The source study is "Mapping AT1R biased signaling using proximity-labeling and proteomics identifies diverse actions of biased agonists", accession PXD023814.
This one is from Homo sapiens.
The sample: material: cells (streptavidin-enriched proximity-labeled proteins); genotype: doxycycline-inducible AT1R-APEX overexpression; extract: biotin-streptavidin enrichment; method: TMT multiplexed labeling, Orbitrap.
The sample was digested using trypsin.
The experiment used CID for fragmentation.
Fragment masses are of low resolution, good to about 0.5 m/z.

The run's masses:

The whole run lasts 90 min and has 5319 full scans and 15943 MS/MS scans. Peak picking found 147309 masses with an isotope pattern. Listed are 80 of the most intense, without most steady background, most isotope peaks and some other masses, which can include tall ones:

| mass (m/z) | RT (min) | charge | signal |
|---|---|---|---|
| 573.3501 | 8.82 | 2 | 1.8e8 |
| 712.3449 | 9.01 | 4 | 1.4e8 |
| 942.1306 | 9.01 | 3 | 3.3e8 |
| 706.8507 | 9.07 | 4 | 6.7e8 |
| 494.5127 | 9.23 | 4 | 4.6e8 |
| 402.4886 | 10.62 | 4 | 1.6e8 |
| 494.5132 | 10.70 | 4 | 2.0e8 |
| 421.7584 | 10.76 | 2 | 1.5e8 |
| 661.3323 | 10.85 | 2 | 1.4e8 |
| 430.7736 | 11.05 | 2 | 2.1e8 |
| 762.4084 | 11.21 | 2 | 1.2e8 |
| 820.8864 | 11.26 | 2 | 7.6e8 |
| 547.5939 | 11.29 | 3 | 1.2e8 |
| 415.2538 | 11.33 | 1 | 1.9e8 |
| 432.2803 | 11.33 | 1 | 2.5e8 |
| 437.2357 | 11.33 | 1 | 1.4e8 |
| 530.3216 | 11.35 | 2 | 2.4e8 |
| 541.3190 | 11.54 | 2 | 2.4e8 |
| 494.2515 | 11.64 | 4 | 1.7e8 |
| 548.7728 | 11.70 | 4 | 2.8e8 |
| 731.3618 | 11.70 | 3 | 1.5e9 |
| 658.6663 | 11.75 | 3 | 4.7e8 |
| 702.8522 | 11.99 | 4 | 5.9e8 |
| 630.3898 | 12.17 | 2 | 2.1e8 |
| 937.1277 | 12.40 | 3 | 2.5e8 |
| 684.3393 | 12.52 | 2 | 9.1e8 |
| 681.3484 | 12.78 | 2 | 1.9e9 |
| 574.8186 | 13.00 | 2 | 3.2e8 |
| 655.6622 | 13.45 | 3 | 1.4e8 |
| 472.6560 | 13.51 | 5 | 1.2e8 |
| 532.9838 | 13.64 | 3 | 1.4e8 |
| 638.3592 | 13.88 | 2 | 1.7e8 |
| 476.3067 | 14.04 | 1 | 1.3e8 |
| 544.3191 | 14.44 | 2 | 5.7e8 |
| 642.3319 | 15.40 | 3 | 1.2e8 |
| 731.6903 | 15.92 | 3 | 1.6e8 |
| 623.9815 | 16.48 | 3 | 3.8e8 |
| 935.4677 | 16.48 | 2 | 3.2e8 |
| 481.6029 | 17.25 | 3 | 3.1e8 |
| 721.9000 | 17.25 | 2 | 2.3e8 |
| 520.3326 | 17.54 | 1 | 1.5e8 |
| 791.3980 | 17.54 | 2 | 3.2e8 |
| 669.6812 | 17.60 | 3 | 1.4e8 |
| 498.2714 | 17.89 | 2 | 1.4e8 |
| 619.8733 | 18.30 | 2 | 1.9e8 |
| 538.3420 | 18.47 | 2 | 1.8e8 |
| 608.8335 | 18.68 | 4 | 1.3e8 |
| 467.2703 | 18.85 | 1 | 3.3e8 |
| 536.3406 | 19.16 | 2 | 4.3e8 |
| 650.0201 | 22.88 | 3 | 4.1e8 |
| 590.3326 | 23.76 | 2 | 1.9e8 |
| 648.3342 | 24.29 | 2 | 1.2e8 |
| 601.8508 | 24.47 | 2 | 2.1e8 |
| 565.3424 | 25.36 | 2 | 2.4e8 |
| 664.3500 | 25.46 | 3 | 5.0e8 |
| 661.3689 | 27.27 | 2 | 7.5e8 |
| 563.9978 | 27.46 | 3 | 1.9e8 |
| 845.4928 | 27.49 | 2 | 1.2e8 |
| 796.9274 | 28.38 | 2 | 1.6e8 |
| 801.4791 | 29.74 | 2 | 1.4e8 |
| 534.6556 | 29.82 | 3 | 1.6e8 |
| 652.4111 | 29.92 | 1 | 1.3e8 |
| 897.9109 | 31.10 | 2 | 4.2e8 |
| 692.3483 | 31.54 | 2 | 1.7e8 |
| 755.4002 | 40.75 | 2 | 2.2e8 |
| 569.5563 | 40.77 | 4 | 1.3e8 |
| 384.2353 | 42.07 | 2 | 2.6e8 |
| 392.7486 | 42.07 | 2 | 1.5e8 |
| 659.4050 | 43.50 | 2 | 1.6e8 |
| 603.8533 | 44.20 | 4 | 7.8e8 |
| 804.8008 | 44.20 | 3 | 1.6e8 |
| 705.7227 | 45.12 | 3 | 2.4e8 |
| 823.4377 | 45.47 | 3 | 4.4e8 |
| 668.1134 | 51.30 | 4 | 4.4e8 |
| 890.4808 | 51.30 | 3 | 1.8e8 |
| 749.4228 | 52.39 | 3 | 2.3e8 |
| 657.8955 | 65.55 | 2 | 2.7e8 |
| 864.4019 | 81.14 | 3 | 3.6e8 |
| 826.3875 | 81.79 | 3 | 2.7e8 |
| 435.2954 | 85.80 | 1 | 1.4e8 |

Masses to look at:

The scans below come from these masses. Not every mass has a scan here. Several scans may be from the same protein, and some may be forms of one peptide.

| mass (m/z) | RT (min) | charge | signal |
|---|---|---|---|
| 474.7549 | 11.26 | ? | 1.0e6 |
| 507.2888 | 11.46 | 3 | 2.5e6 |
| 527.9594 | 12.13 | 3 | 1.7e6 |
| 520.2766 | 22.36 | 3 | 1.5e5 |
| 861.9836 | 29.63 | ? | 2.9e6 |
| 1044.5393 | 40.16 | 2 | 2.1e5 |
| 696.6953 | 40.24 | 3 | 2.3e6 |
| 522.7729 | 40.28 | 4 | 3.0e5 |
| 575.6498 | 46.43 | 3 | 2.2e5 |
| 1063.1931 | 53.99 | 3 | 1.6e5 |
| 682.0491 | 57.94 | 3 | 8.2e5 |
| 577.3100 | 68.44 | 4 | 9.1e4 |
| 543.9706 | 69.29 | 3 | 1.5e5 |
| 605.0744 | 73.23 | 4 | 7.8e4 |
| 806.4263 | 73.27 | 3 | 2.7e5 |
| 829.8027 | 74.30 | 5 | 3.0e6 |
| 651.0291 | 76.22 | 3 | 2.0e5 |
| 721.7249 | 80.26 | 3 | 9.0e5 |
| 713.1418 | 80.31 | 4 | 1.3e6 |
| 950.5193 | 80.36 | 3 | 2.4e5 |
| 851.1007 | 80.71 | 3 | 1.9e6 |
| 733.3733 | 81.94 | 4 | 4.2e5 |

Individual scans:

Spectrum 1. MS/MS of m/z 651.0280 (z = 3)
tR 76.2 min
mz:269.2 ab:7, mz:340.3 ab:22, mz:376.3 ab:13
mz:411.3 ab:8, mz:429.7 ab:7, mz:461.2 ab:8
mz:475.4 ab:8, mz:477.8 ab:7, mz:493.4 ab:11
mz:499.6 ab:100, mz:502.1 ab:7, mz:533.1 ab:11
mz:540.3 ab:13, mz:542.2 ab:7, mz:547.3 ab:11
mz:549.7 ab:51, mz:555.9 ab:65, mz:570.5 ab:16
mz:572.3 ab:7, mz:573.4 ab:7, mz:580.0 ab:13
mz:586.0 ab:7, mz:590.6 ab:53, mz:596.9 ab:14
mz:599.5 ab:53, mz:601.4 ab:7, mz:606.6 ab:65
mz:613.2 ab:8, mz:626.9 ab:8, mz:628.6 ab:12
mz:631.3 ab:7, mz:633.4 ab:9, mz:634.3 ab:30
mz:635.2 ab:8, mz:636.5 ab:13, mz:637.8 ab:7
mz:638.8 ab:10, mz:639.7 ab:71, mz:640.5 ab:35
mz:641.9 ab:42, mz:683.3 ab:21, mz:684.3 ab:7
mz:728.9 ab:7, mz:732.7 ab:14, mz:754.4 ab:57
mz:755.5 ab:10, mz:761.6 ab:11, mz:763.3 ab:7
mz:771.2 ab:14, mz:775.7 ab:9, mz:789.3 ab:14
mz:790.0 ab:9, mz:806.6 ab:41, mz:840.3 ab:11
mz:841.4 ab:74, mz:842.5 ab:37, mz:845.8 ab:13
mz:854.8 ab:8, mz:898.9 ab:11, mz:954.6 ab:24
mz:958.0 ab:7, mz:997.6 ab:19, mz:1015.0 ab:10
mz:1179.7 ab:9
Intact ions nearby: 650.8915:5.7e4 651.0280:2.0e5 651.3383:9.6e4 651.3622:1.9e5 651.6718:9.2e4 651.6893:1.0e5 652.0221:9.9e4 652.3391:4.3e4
Match: (+229.16)-IGGILANELSVDEAALH
Estimated confidence: 0.99
Next best: -
Labelled peaks:
269.2 → y2
340.3 → y3
411.3 → y4
477.8 → y9^2+
499.6 → b8^2+
540.3 → y5
542.2 → y10^2+
555.9 → b9^2+
570.5 → b4
590.6 → b10-H2O^2+ or y11-H2O^2+
599.5 → y11^2+ or b10^2+
683.3 → b5
684.3 → b5 iso1
754.4 → y7
755.5 → y7 iso1
771.2 → b13^2+
806.6 → b14^2+
841.4 → y8
842.5 → y8 iso1
898.9 → b16^2+
954.6 → y9
997.6 → b8

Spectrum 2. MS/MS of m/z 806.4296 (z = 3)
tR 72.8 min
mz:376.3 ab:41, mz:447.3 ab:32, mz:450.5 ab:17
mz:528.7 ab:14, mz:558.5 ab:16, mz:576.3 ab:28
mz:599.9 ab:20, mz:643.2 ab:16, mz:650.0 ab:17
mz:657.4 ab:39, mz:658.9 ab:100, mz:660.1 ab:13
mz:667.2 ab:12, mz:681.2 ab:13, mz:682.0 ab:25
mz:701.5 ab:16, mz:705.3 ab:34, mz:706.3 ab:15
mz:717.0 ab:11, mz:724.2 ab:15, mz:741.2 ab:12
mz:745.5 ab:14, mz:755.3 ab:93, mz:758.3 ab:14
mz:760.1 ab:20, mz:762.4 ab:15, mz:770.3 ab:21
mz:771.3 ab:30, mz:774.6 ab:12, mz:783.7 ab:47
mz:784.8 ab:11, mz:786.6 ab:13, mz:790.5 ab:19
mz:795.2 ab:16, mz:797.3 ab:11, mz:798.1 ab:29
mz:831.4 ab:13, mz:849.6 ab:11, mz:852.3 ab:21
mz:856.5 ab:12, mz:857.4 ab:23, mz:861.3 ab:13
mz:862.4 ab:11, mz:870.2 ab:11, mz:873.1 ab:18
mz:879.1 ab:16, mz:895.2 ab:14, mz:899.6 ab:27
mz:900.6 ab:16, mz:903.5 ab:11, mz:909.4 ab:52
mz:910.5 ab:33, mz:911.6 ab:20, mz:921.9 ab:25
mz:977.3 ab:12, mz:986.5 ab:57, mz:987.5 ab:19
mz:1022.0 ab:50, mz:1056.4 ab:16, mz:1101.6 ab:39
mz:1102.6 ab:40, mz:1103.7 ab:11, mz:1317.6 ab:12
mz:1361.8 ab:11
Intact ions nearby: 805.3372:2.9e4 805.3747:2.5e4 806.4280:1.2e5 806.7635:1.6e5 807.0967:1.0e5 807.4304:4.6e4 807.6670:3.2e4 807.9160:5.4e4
Match: (+229.16)-AVSAVLESDPYFGFEEAK(+229.16)
Estimated confidence: 0.99
Next best: -
Labelled peaks:
376.3 → y1
447.3 → y2
576.3 → y3
599.9 → b10^2+
650.0 → y9-H2O^2+
657.4 → b5
658.9 → y9^2+
705.3 → y4
706.3 → y4 iso1
755.3 → b12^2+
760.1 → y11^2+
774.6 → b13-H2O^2+
783.7 → b13^2+
852.3 → y5
857.4 → b14^2+
899.6 → b7
900.6 → b7 iso1
909.4 → y6
910.5 → y6 iso1
1022.0 → b17^2+
1056.4 → y7
1101.6 → b9
1361.8 → b11

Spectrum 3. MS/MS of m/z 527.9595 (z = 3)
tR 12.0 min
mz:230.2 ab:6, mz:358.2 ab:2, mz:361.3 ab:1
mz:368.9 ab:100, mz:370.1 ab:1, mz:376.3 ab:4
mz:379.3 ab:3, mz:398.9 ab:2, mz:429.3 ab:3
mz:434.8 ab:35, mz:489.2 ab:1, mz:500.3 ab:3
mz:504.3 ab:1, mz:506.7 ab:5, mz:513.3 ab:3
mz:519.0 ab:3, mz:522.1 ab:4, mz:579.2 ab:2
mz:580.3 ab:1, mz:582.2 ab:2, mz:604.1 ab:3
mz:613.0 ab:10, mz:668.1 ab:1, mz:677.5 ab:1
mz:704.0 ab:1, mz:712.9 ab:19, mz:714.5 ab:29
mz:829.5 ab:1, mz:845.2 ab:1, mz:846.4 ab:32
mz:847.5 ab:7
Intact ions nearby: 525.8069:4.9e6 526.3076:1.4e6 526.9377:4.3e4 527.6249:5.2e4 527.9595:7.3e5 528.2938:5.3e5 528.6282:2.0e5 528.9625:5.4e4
Match: no reliable match

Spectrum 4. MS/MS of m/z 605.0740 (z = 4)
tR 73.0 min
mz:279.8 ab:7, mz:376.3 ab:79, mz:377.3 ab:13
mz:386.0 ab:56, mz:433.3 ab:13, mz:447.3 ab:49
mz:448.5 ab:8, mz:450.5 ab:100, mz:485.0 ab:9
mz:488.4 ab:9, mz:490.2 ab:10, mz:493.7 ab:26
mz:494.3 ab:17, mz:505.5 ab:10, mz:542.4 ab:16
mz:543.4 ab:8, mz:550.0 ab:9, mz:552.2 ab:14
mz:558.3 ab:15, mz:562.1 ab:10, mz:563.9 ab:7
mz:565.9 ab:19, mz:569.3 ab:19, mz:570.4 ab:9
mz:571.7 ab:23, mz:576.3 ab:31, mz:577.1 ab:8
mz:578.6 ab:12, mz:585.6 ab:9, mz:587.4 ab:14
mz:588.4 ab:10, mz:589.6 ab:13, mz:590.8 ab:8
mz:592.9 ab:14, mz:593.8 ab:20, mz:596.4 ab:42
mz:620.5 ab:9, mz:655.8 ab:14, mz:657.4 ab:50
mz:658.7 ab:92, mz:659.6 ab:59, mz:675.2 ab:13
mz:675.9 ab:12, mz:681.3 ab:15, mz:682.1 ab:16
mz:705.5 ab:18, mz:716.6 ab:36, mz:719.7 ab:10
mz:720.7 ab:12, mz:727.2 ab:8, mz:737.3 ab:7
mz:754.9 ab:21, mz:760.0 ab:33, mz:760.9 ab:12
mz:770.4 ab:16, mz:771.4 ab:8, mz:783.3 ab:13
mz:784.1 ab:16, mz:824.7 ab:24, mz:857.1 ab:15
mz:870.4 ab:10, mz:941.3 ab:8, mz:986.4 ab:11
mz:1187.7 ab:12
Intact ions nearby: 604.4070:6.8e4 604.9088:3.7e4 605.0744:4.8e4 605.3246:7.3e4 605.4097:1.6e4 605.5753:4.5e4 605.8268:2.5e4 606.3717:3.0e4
Same neutral mass as scan 2, at another charge and at about the same time. Shared peaks include that scan's b13^2+, b14^2+, y1, y2, y3, y4, y9^2+ and y11^2+.
Match: (+229.16)-AVSAVLESDPYFGFEEAK(+229.16)
Estimated confidence: 0.99
Next best: -
Labelled peaks:
376.3 → y1
377.3 → y1 iso1
447.3 → y2
448.5 → y2 iso1
450.5 → b7^2+
542.4 → b9-H2O^2+
558.3 → b4
576.3 → y3
577.1 → y3 iso1
657.4 → b5
658.7 → y9^2+
681.3 → b11^2+
705.5 → y4
716.6 → y10^2+
754.9 → b12^2+
760.0 → y11^2+
783.3 → b13^2+
824.7 → y12^2+
857.1 → b14^2+
986.4 → b16^2+ or b8

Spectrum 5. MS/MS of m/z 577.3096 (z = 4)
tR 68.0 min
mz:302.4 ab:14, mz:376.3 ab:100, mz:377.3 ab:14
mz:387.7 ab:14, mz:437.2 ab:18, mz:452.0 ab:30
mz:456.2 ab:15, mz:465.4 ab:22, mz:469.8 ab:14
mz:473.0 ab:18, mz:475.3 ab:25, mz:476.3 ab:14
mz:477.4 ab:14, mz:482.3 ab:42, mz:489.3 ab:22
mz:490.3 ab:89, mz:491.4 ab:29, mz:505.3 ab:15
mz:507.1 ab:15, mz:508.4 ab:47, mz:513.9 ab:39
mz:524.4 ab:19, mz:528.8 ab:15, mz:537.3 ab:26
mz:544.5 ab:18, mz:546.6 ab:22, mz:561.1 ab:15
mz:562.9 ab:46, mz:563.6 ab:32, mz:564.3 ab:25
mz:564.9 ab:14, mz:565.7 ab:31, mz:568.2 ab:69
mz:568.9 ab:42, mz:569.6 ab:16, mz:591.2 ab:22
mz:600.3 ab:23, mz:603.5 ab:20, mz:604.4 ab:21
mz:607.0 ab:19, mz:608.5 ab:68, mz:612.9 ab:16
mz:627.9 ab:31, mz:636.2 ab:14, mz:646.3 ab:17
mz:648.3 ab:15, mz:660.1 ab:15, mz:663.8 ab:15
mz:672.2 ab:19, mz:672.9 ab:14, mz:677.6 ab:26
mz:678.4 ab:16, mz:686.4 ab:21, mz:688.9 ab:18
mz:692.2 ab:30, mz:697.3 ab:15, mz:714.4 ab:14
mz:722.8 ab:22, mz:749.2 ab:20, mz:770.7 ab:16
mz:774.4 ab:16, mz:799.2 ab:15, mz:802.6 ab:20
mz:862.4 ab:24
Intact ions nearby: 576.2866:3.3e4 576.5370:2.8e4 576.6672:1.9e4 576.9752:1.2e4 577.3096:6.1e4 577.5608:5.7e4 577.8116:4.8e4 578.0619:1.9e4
Match: DVYEELLTQAEIQGNINK(+229.16)
Estimated confidence: 0.99
Next best: -
Labelled peaks:
376.3 → y1
377.3 → y1 iso1
490.3 → y2
491.4 → y2 iso1
507.1 → b4
508.4 → y7^2+
603.5 → y3
608.5 → y9^2+
636.2 → b5
646.3 → b11^2+
749.2 → b6
774.4 → y5
862.4 → b7

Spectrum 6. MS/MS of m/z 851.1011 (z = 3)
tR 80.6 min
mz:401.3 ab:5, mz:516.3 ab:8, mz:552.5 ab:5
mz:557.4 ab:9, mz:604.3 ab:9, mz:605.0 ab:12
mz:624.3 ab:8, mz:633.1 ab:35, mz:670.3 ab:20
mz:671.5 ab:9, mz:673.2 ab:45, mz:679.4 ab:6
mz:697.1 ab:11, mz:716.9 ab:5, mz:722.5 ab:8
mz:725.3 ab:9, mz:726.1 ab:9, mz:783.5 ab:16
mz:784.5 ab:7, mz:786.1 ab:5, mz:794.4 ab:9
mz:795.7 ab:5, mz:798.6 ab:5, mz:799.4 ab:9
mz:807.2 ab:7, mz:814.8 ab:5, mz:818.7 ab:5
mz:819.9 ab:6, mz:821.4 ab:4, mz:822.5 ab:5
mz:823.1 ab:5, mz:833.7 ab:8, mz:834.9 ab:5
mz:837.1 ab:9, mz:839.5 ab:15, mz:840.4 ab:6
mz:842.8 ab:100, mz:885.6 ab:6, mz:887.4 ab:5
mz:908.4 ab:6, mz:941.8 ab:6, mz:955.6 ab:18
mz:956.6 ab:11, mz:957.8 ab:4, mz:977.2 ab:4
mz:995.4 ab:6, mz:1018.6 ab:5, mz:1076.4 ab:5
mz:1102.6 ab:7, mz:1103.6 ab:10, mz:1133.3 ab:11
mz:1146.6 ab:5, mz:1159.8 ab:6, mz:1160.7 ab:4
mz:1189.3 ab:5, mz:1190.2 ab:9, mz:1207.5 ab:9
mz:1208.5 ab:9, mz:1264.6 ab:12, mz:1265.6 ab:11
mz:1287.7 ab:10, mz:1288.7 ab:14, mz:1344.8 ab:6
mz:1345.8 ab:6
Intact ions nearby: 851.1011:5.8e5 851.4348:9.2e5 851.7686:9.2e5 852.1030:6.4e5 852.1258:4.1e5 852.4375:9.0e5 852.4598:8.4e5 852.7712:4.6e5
Match: (+229.16)-DVIILGDFGQGPDSNDYDILR
Estimated confidence: 0.99
Next best: -
Labelled peaks:
401.3 → y3
516.3 → y4
557.4 → b3
604.3 → y10^2+
624.3 → y11-NH3^2+ or y11-H2O^2+
633.1 → y11^2+
670.3 → b4
671.5 → b4 iso1
673.2 → b11^2+
679.4 → y5
697.1 → y12^2+
725.3 → y13^2+
783.5 → b5
784.5 → b5 iso1
794.4 → y6
908.4 → y7
955.6 → b7
956.6 → b7 iso1
995.4 → y8
1018.6 → b17^2+
1102.6 → b8
1159.8 → b9
1160.7 → b9 iso1
1189.3 → b20^2+
1207.5 → y10
1208.5 → y10 iso1
1264.6 → y11
1265.6 → y11 iso1
1287.7 → b10
1344.8 → b11

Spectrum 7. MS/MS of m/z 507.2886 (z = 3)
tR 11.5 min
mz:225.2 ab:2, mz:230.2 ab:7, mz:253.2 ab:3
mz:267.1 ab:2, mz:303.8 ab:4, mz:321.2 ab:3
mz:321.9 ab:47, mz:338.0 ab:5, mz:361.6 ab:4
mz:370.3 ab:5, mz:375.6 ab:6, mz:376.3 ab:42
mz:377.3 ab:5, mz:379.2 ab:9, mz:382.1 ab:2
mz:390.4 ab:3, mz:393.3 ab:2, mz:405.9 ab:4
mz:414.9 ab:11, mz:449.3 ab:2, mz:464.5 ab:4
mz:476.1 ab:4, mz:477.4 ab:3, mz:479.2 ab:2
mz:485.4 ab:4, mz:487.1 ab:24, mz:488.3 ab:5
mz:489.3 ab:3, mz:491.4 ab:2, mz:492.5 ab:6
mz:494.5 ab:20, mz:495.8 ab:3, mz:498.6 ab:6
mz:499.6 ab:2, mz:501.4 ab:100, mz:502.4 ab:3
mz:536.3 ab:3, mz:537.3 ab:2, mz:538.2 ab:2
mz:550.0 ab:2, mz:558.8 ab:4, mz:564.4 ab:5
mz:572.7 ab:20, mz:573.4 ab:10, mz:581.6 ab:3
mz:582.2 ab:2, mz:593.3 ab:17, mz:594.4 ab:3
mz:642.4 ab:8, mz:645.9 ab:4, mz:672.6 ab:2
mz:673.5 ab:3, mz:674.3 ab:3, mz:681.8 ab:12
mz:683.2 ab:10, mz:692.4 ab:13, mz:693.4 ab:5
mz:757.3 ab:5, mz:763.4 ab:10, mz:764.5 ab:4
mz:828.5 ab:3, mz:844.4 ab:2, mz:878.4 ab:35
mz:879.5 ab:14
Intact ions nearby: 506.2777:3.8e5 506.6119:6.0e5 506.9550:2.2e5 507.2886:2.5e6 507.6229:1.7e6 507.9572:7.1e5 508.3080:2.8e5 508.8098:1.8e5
Match: (+229.16)-YTVVADHEK(+229.16)
Estimated confidence: 0.99
Next best: -
Labelled peaks:
321.9 → y3^2+
376.3 → y1
377.3 → y1 iso1
379.2 → y4^2+
393.3 → b1
414.9 → y5^2+
501.4 → precursor-H2O^3+
572.7 → b8^2+
593.3 → b3
594.4 → b3 iso1
642.4 → y3
692.4 → b4
693.4 → b4 iso1
757.3 → y4
763.4 → b5
764.5 → b5 iso1
828.5 → y5
878.4 → b6
879.5 → b6 iso1

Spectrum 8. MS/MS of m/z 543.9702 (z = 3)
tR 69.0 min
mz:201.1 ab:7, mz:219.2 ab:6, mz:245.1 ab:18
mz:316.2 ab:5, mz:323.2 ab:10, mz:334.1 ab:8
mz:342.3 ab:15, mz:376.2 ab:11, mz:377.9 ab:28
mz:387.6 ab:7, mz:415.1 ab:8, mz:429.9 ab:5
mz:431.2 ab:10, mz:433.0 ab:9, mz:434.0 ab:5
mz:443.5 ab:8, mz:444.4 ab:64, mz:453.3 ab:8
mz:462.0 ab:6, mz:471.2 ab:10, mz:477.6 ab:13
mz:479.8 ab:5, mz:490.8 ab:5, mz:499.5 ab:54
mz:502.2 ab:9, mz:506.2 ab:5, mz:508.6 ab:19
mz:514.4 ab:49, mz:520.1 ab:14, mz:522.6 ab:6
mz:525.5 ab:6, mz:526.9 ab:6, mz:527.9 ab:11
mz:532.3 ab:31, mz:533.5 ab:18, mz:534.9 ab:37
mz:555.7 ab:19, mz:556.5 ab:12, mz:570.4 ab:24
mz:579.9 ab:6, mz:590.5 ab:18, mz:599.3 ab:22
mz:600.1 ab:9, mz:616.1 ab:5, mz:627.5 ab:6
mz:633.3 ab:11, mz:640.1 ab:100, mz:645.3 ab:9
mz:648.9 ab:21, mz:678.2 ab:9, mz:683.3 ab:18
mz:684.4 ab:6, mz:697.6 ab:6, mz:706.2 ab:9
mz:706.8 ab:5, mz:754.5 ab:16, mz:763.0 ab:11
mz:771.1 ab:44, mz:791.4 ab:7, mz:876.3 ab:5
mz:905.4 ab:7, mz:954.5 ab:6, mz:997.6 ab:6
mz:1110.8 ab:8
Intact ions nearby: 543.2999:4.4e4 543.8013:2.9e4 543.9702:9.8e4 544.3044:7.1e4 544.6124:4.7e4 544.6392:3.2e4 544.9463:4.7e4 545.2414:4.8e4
Relative to scan 1, the neutral mass is about 321.17 Da lighter. The peaks in common include scan 1's b4, b5, b8, b8^2+, b9^2+ and b13^2+. Shifted by that mass: that scan's y7 to 433.0 (y4 here), y8 to 520.1 (y5 here), y9 to 633.3 (y6 here).
Match: (+229.16)-IGGILANELSVDEA
Estimated confidence: 0.90
Next best: -
Labelled peaks:
201.1 → y2-H2O
334.1 → y3
342.3 → b5^2+
377.9 → b6^2+
415.1 → y4-H2O
433.0 → y4
499.5 → b8^2+
502.2 → y5-H2O
520.1 → y5
555.7 → b9^2+
570.4 → b4
590.5 → b10-H2O^2+
599.3 → b10^2+
633.3 → y6
640.1 → b11-H2O^2+
648.9 → b11^2+
683.3 → b5
684.4 → b5 iso1
754.5 → b6
771.1 → b13^2+
876.3 → y8
997.6 → b8
1110.8 → b9

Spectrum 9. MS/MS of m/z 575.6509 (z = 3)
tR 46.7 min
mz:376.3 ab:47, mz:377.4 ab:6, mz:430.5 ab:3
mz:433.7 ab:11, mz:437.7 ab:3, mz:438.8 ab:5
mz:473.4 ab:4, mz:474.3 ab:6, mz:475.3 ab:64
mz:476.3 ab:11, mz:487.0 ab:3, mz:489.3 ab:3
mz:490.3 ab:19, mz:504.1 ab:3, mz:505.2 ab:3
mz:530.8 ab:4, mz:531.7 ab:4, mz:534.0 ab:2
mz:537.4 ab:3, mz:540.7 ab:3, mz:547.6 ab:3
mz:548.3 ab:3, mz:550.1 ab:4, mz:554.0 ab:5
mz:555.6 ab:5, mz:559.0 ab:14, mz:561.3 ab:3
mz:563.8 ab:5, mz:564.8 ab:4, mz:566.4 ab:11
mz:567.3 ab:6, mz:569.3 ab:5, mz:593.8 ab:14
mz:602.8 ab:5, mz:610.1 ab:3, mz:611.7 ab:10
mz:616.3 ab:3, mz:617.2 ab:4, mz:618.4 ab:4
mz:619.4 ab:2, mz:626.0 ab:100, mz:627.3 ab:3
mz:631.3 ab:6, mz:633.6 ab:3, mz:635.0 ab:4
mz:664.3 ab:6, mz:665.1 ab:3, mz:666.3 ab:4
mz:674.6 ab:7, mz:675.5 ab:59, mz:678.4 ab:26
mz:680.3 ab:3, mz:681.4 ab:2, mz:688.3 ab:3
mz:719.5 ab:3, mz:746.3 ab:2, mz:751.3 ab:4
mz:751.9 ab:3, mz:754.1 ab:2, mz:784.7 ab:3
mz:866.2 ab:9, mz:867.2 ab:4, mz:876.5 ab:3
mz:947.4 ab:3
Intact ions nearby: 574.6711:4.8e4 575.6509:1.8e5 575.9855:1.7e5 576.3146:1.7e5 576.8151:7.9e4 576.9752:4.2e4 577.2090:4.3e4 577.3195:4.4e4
Match: (+229.16)-C(+57.02)FEEALDGVVK(+229.16)
Estimated confidence: 0.90
Next best: -
Labelled peaks:
376.3 → y1
377.4 → y1 iso1
433.7 → b5^2+
475.3 → y2
476.3 → y2 iso1
490.3 → b6^2+
537.4 → b2
626.0 → b9^2+
631.3 → y4
675.5 → b10^2+
866.2 → b5
867.2 → b5 iso1

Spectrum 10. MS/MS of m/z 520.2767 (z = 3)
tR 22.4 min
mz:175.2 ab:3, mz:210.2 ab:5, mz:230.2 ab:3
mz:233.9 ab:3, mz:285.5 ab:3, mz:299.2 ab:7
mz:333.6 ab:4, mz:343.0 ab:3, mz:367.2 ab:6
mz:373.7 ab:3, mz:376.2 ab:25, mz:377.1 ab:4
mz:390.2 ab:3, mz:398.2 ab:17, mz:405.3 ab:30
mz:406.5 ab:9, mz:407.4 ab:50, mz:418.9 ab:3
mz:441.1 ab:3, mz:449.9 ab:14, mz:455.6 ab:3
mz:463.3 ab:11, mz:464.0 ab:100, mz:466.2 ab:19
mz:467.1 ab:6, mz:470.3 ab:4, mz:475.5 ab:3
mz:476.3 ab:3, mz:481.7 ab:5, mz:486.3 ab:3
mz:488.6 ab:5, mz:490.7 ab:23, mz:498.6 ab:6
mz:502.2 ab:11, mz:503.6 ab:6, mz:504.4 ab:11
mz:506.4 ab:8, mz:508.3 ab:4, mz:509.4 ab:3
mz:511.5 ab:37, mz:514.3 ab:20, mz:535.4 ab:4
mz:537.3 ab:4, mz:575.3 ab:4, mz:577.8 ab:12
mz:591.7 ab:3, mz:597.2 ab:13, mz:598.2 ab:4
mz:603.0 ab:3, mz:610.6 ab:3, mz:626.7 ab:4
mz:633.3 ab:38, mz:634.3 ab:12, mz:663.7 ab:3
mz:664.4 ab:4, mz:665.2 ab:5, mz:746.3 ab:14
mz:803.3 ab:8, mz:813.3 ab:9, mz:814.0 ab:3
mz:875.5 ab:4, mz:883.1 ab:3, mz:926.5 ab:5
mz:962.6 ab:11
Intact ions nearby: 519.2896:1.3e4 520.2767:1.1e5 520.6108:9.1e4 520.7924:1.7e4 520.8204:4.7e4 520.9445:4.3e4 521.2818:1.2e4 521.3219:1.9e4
Match: (+229.16)-HVMSELLDTER
Estimated confidence: 0.99
Next best: -
Labelled peaks:
175.2 → y1
367.2 → b1
373.7 → y6^2+
398.2 → b5-H2O^2+
405.3 → y3
407.4 → b5^2+
464.0 → b6^2+
466.2 → b2
467.1 → b2 iso1
481.7 → y8^2+
502.2 → y4-H2O
511.5 → b7-H2O^2+
514.3 → precursor-H2O^3+
577.8 → b8^2+
597.2 → b3
598.2 → b3 iso1
633.3 → y5
634.3 → y5 iso1
746.3 → y6
813.3 → b5
875.5 → y7
926.5 → b6
962.6 → y8

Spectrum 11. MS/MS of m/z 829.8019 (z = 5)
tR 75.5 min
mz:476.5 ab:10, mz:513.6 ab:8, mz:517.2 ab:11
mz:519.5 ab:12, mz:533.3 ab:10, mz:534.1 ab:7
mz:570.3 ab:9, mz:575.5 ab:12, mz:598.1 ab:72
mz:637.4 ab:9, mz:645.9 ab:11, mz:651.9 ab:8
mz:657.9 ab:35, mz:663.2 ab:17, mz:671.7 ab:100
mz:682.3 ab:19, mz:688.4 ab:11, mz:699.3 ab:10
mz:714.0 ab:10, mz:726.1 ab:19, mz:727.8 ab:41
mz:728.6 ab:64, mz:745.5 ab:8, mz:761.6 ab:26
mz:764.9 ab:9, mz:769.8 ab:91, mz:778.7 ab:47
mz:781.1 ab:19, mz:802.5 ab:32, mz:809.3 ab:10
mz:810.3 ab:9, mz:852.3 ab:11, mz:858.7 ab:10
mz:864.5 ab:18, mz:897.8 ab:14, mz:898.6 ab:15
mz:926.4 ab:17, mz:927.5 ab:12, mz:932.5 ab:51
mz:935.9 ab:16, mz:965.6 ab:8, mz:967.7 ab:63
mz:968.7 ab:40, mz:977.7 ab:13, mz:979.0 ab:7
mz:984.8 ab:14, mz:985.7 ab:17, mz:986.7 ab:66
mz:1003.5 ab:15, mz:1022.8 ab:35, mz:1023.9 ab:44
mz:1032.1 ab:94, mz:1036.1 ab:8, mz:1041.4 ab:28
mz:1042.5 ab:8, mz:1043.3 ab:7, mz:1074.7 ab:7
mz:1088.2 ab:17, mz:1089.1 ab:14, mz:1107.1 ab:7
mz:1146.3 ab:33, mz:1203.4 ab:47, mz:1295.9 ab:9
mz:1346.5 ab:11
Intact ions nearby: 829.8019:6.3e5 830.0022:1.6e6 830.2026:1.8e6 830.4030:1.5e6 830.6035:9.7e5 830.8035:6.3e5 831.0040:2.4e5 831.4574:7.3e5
Match: (+229.16)-AQAHAENNEFITWNDIQAC(+57.02)VDHVNLVVQEEHER
Estimated confidence: 0.99
Next best: -
Labelled peaks:
476.5 → b7^2+
513.6 → y8^2+
533.3 → b8^2+
570.3 → y4
598.1 → b9^2+
637.4 → b4
671.7 → b10^2+
699.3 → y5
727.8 → b11^2+
778.7 → b12^2+
802.5 → y13^2+ or y20^3+
926.4 → y7
927.5 → y7 iso1
967.7 → y16^2+
1088.2 → y18^2+
1295.9 → y21^2+
1346.5 → y22^2+

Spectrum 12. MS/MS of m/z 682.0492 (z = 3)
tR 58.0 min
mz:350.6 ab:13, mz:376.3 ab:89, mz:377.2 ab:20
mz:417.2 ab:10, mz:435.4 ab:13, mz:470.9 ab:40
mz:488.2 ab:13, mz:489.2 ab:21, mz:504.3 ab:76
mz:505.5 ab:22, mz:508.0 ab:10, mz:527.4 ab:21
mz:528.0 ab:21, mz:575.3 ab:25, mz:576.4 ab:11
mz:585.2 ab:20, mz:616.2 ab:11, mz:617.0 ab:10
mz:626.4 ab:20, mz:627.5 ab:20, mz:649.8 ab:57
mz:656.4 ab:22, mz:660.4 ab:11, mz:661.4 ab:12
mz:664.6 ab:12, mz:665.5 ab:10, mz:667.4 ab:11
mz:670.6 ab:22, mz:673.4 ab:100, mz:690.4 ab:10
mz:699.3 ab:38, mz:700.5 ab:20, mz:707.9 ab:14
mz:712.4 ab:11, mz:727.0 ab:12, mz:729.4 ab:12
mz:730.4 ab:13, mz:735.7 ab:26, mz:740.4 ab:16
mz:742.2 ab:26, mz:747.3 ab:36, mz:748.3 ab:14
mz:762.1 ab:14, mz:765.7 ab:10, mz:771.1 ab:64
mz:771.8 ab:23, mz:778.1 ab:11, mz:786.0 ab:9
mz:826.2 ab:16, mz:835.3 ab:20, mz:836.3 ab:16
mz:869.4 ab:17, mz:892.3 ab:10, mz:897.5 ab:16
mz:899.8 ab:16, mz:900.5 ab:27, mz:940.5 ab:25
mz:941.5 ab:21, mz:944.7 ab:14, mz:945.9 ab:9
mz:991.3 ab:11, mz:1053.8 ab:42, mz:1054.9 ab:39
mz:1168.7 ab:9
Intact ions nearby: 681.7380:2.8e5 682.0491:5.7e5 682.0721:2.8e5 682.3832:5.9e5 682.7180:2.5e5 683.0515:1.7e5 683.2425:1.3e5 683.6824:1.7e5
Match: (+229.16)-IGLINEALDEGDAQK(+229.16)
Estimated confidence: 0.99
Next best: -
Labelled peaks:
376.3 → y1
377.2 → y1 iso1
470.9 → b7^2+
504.3 → y2
505.5 → y2 iso1
527.4 → b8^2+
575.3 → y3
576.4 → y3 iso1
626.4 → b4
649.8 → b10^2+
690.4 → y4
729.4 → y5-H2O
730.4 → y5-NH3
740.4 → b5
747.3 → y5
748.3 → y5 iso1
771.1 → b13^2+
940.5 → b7
1053.8 → b8
1168.7 → b9

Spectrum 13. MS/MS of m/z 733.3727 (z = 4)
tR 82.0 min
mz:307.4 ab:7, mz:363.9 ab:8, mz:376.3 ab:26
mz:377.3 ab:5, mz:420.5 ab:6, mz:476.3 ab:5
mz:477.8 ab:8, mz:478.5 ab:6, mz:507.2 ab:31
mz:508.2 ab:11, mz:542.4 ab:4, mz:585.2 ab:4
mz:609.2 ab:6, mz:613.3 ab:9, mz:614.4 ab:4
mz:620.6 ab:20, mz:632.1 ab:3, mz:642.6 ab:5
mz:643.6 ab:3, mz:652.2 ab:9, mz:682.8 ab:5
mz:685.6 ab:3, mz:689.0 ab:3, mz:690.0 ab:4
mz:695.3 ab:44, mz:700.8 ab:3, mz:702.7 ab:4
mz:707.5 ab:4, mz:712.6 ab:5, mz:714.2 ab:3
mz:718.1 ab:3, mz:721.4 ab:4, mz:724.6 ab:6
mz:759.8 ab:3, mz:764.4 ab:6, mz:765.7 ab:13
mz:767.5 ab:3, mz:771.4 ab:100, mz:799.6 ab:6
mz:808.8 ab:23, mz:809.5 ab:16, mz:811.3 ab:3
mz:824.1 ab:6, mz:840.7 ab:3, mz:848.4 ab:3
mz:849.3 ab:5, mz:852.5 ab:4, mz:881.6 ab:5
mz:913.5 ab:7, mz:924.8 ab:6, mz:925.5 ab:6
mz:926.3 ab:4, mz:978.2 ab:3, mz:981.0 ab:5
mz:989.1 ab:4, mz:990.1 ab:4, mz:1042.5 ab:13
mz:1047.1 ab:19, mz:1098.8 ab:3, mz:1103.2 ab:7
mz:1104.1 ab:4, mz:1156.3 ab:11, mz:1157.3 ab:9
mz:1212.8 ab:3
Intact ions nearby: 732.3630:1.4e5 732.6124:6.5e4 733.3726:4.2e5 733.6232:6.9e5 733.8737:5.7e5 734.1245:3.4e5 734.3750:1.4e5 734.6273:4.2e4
Match: (+229.16)-FVHLLDQSDQDFQEELDLMK(+229.16) + a sodium ion in place of a proton (+21.982 Da) (site open)
Estimated confidence: 0.90
Next best: -
Labelled peaks:
363.9 → b4^2+
376.3 → y1
476.3 → b2
507.2 → y2
508.2 → y2 iso1
613.3 → b3
614.4 → b3 iso1
620.6 → y3
764.4 → b11^2+
824.1 → y11^2+
848.4 → y5
881.6 → y12^2+
989.1 → y14^2+
1042.5 → b15^2+
1103.2 → y16^2+
1156.3 → b17^2+

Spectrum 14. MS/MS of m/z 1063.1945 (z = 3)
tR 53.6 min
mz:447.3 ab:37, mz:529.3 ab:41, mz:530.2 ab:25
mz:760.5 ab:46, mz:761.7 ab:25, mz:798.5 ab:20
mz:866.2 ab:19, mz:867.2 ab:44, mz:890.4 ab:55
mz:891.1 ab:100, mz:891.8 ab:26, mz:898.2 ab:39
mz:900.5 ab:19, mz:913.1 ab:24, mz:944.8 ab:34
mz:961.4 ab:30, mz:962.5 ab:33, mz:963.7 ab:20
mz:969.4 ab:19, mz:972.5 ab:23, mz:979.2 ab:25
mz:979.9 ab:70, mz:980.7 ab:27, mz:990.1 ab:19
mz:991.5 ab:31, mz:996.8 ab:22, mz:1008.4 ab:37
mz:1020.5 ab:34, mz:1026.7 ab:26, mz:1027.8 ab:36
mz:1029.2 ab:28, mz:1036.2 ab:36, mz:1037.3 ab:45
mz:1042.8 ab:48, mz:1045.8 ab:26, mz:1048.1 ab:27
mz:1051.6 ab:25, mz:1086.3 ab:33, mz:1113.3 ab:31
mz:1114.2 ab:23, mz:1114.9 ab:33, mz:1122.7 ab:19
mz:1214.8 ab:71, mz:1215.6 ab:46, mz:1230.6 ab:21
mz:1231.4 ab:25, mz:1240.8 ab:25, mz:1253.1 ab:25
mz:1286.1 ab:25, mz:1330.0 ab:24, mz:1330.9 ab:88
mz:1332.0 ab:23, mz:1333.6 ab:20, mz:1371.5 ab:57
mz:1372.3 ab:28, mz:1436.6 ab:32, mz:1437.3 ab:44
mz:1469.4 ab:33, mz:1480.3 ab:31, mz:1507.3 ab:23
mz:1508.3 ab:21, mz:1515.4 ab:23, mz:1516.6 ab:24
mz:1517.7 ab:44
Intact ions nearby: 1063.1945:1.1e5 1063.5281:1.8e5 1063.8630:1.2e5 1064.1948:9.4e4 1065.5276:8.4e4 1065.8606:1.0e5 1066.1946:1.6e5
Match: (+229.16)-SPDVGLYGVIPEC(+57.02)GETYHSDLAEAK(+229.16) and a sodium ion in place of a proton (+21.982 Da), position not fixed by the fragments
Estimated confidence: 0.40
Next best: none of these (confidence 0.60)
Labelled peaks:
447.3 → y2
529.3 → b3
760.5 → y5
798.5 → b6
913.1 → b15^2+
961.4 → b7
962.5 → y7
979.9 → y15^2+
1036.2 → y16^2+
1214.8 → b20^2+
1230.6 → b10
1330.0 → y22^2+
1371.5 → b23^2+
1436.6 → y24^2+

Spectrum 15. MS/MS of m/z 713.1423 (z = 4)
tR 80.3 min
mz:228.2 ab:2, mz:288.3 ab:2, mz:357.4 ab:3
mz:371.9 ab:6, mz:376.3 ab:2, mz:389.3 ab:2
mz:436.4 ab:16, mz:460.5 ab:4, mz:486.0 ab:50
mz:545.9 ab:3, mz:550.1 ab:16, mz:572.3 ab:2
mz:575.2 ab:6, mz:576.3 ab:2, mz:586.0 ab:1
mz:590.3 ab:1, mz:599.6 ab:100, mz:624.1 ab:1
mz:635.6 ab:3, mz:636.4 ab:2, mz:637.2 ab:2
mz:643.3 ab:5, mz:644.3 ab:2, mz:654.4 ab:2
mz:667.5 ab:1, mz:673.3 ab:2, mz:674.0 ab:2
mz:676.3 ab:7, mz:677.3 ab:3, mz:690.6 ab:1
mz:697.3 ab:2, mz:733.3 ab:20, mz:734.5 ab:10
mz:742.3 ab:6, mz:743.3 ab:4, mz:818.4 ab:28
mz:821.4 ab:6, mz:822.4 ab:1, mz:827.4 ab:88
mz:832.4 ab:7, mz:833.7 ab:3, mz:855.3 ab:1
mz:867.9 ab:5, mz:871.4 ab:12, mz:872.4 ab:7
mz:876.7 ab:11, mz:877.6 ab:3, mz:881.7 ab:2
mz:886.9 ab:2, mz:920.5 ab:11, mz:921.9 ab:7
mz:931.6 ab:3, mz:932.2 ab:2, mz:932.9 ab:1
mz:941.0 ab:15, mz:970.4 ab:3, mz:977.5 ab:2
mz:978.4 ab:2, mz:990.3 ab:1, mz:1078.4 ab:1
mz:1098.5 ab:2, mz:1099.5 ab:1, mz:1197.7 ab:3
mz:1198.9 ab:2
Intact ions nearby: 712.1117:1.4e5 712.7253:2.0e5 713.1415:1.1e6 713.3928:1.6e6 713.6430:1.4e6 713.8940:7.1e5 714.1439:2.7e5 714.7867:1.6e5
Match: (+229.16)-SPTGAVEVQVPEDPVVALVGTDATLR
Estimated confidence: 0.99
Next best: -
Labelled peaks:
389.3 → y3
436.4 → b7^2+
486.0 → b8^2+
575.2 → y5
576.3 → y5 iso1
599.6 → b10^2+
643.3 → b5
644.3 → b5 iso1
676.3 → y6
677.3 → y6 iso1
733.3 → y7
742.3 → b6
827.4 → y16^2+
832.4 → y8
871.4 → b7
872.4 → b7 iso1
876.7 → y17^2+
931.6 → y18-H2O^2+
941.0 → y18^2+
970.4 → b8

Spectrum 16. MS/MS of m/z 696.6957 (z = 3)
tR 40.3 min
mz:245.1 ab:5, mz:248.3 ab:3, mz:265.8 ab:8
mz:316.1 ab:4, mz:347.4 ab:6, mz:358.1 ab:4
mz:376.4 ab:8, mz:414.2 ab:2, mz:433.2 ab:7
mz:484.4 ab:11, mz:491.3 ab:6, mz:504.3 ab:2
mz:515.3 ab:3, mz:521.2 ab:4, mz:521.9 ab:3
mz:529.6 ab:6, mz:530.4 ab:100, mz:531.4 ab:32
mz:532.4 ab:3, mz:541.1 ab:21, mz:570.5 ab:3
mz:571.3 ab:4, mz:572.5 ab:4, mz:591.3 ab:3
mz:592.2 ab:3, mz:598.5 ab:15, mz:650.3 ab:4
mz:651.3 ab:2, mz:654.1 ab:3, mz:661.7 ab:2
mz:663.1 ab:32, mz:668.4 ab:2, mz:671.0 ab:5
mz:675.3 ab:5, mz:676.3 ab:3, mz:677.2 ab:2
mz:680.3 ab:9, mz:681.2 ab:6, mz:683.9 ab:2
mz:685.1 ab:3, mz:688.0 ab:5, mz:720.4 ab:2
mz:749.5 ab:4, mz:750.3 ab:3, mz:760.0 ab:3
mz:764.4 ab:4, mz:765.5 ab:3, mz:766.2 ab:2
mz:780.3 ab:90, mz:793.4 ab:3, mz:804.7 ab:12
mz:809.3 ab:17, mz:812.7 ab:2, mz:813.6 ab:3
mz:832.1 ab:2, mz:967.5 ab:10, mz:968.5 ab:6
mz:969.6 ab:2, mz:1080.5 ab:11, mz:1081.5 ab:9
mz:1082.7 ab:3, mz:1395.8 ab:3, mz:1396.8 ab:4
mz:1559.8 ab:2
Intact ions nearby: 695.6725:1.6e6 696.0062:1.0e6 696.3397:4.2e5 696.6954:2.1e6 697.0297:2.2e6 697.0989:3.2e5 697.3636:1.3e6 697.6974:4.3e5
Match: (+229.16)-AITC(+57.02)EYLDEAYPGK(+229.16)
Estimated confidence: 0.99
Next best: -
Labelled peaks:
265.8 → y3^2+
347.4 → y4^2+
376.4 → y1
414.2 → b2
433.2 → y2
484.4 → b6^2+
515.3 → b3
530.4 → y3
531.4 → y3 iso1
541.1 → b7^2+
598.5 → b8^2+
663.1 → b9^2+
675.3 → b4
676.3 → b4 iso1
764.4 → y5
780.3 → b11^2+
804.7 → b5
967.5 → b6
968.5 → b6 iso1
1080.5 → b7
1081.5 → b7 iso1
1395.8 → b10

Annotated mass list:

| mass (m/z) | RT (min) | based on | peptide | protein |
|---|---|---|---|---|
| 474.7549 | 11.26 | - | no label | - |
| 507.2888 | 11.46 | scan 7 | (+229.16)-YTVVADHEK(+229.16) | MCF2L |
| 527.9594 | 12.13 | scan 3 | no label | - |
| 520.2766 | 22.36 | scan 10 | (+229.16)-HVMSELLDTER | MCF2L |
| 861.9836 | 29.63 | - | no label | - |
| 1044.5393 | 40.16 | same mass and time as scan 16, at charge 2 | (+229.16)-AITC(+57.02)EYLDEAYPGK(+229.16) | GSTO1 |
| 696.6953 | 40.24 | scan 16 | (+229.16)-AITC(+57.02)EYLDEAYPGK(+229.16) | GSTO1 |
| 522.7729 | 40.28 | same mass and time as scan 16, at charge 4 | (+229.16)-AITC(+57.02)EYLDEAYPGK(+229.16) | GSTO1 |
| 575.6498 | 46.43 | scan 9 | (+229.16)-C(+57.02)FEEALDGVVK(+229.16) | PANK4 |
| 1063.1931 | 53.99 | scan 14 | (+229.16)-SPDVGLYGVIPEC(+57.02)GETYHSDLAEAK(+229.16) with a sodium ion in place of a proton (+21.982 Da); the site is not settled (only a guess) | IQGAP1, if the peptide is right |
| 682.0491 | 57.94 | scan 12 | (+229.16)-IGLINEALDEGDAQK(+229.16) | IQGAP1 |
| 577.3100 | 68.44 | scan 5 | DVYEELLTQAEIQGNINK(+229.16) | IQGAP1 |
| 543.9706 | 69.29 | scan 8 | (+229.16)-IGGILANELSVDEA | IQGAP1 (or a close relative) |
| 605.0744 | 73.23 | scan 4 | (+229.16)-AVSAVLESDPYFGFEEAK(+229.16) | PANK4 |
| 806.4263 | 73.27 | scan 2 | (+229.16)-AVSAVLESDPYFGFEEAK(+229.16) | PANK4 |
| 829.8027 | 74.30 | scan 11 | (+229.16)-AQAHAENNEFITWNDIQAC(+57.02)VDHVNLVVQEEHER | IQGAP1 |
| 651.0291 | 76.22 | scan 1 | (+229.16)-IGGILANELSVDEAALH | IQGAP1 (or a close relative) |
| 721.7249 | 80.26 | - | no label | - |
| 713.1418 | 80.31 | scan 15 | (+229.16)-SPTGAVEVQVPEDPVVALVGTDATLR | CD276 |
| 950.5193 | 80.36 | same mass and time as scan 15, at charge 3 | (+229.16)-SPTGAVEVQVPEDPVVALVGTDATLR | CD276 |
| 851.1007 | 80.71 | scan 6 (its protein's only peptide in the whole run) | (+229.16)-DVIILGDFGQGPDSNDYDILR | EEPD1 (rests on one peptide) |
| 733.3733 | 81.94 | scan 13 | (+229.16)-FVHLLDQSDQDFQEELDLMK(+229.16) with a sodium ion in place of a proton (+21.982 Da) (unlocalised) | IQGAP1 |

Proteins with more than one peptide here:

- Scans 1, 5, 8, 11, 12 and 13: 6 peptides of Ras GTPase-activating-like protein IQGAP1 (IQGAP1, P46940). These scans cover residues 202-218, 285-302, 506-538, 542-556 and 872-891 of its 1657 residues. 2 of the peptides could also come from a close relative. Scan 14 may belong here too.
- Scans 2, 4 and 9: 2 peptides of 4'-phosphopantetheine phosphatase (PANK4, Q9NVE7). These scans cover residues 451-461 and 573-590 of its 773 residues.
- Scans 7 and 10: 2 peptides of Guanine nucleotide exchange factor DBS (MCF2L, O15068). These scans cover residues 634-644 and 1060-1068 of its 1137 residues.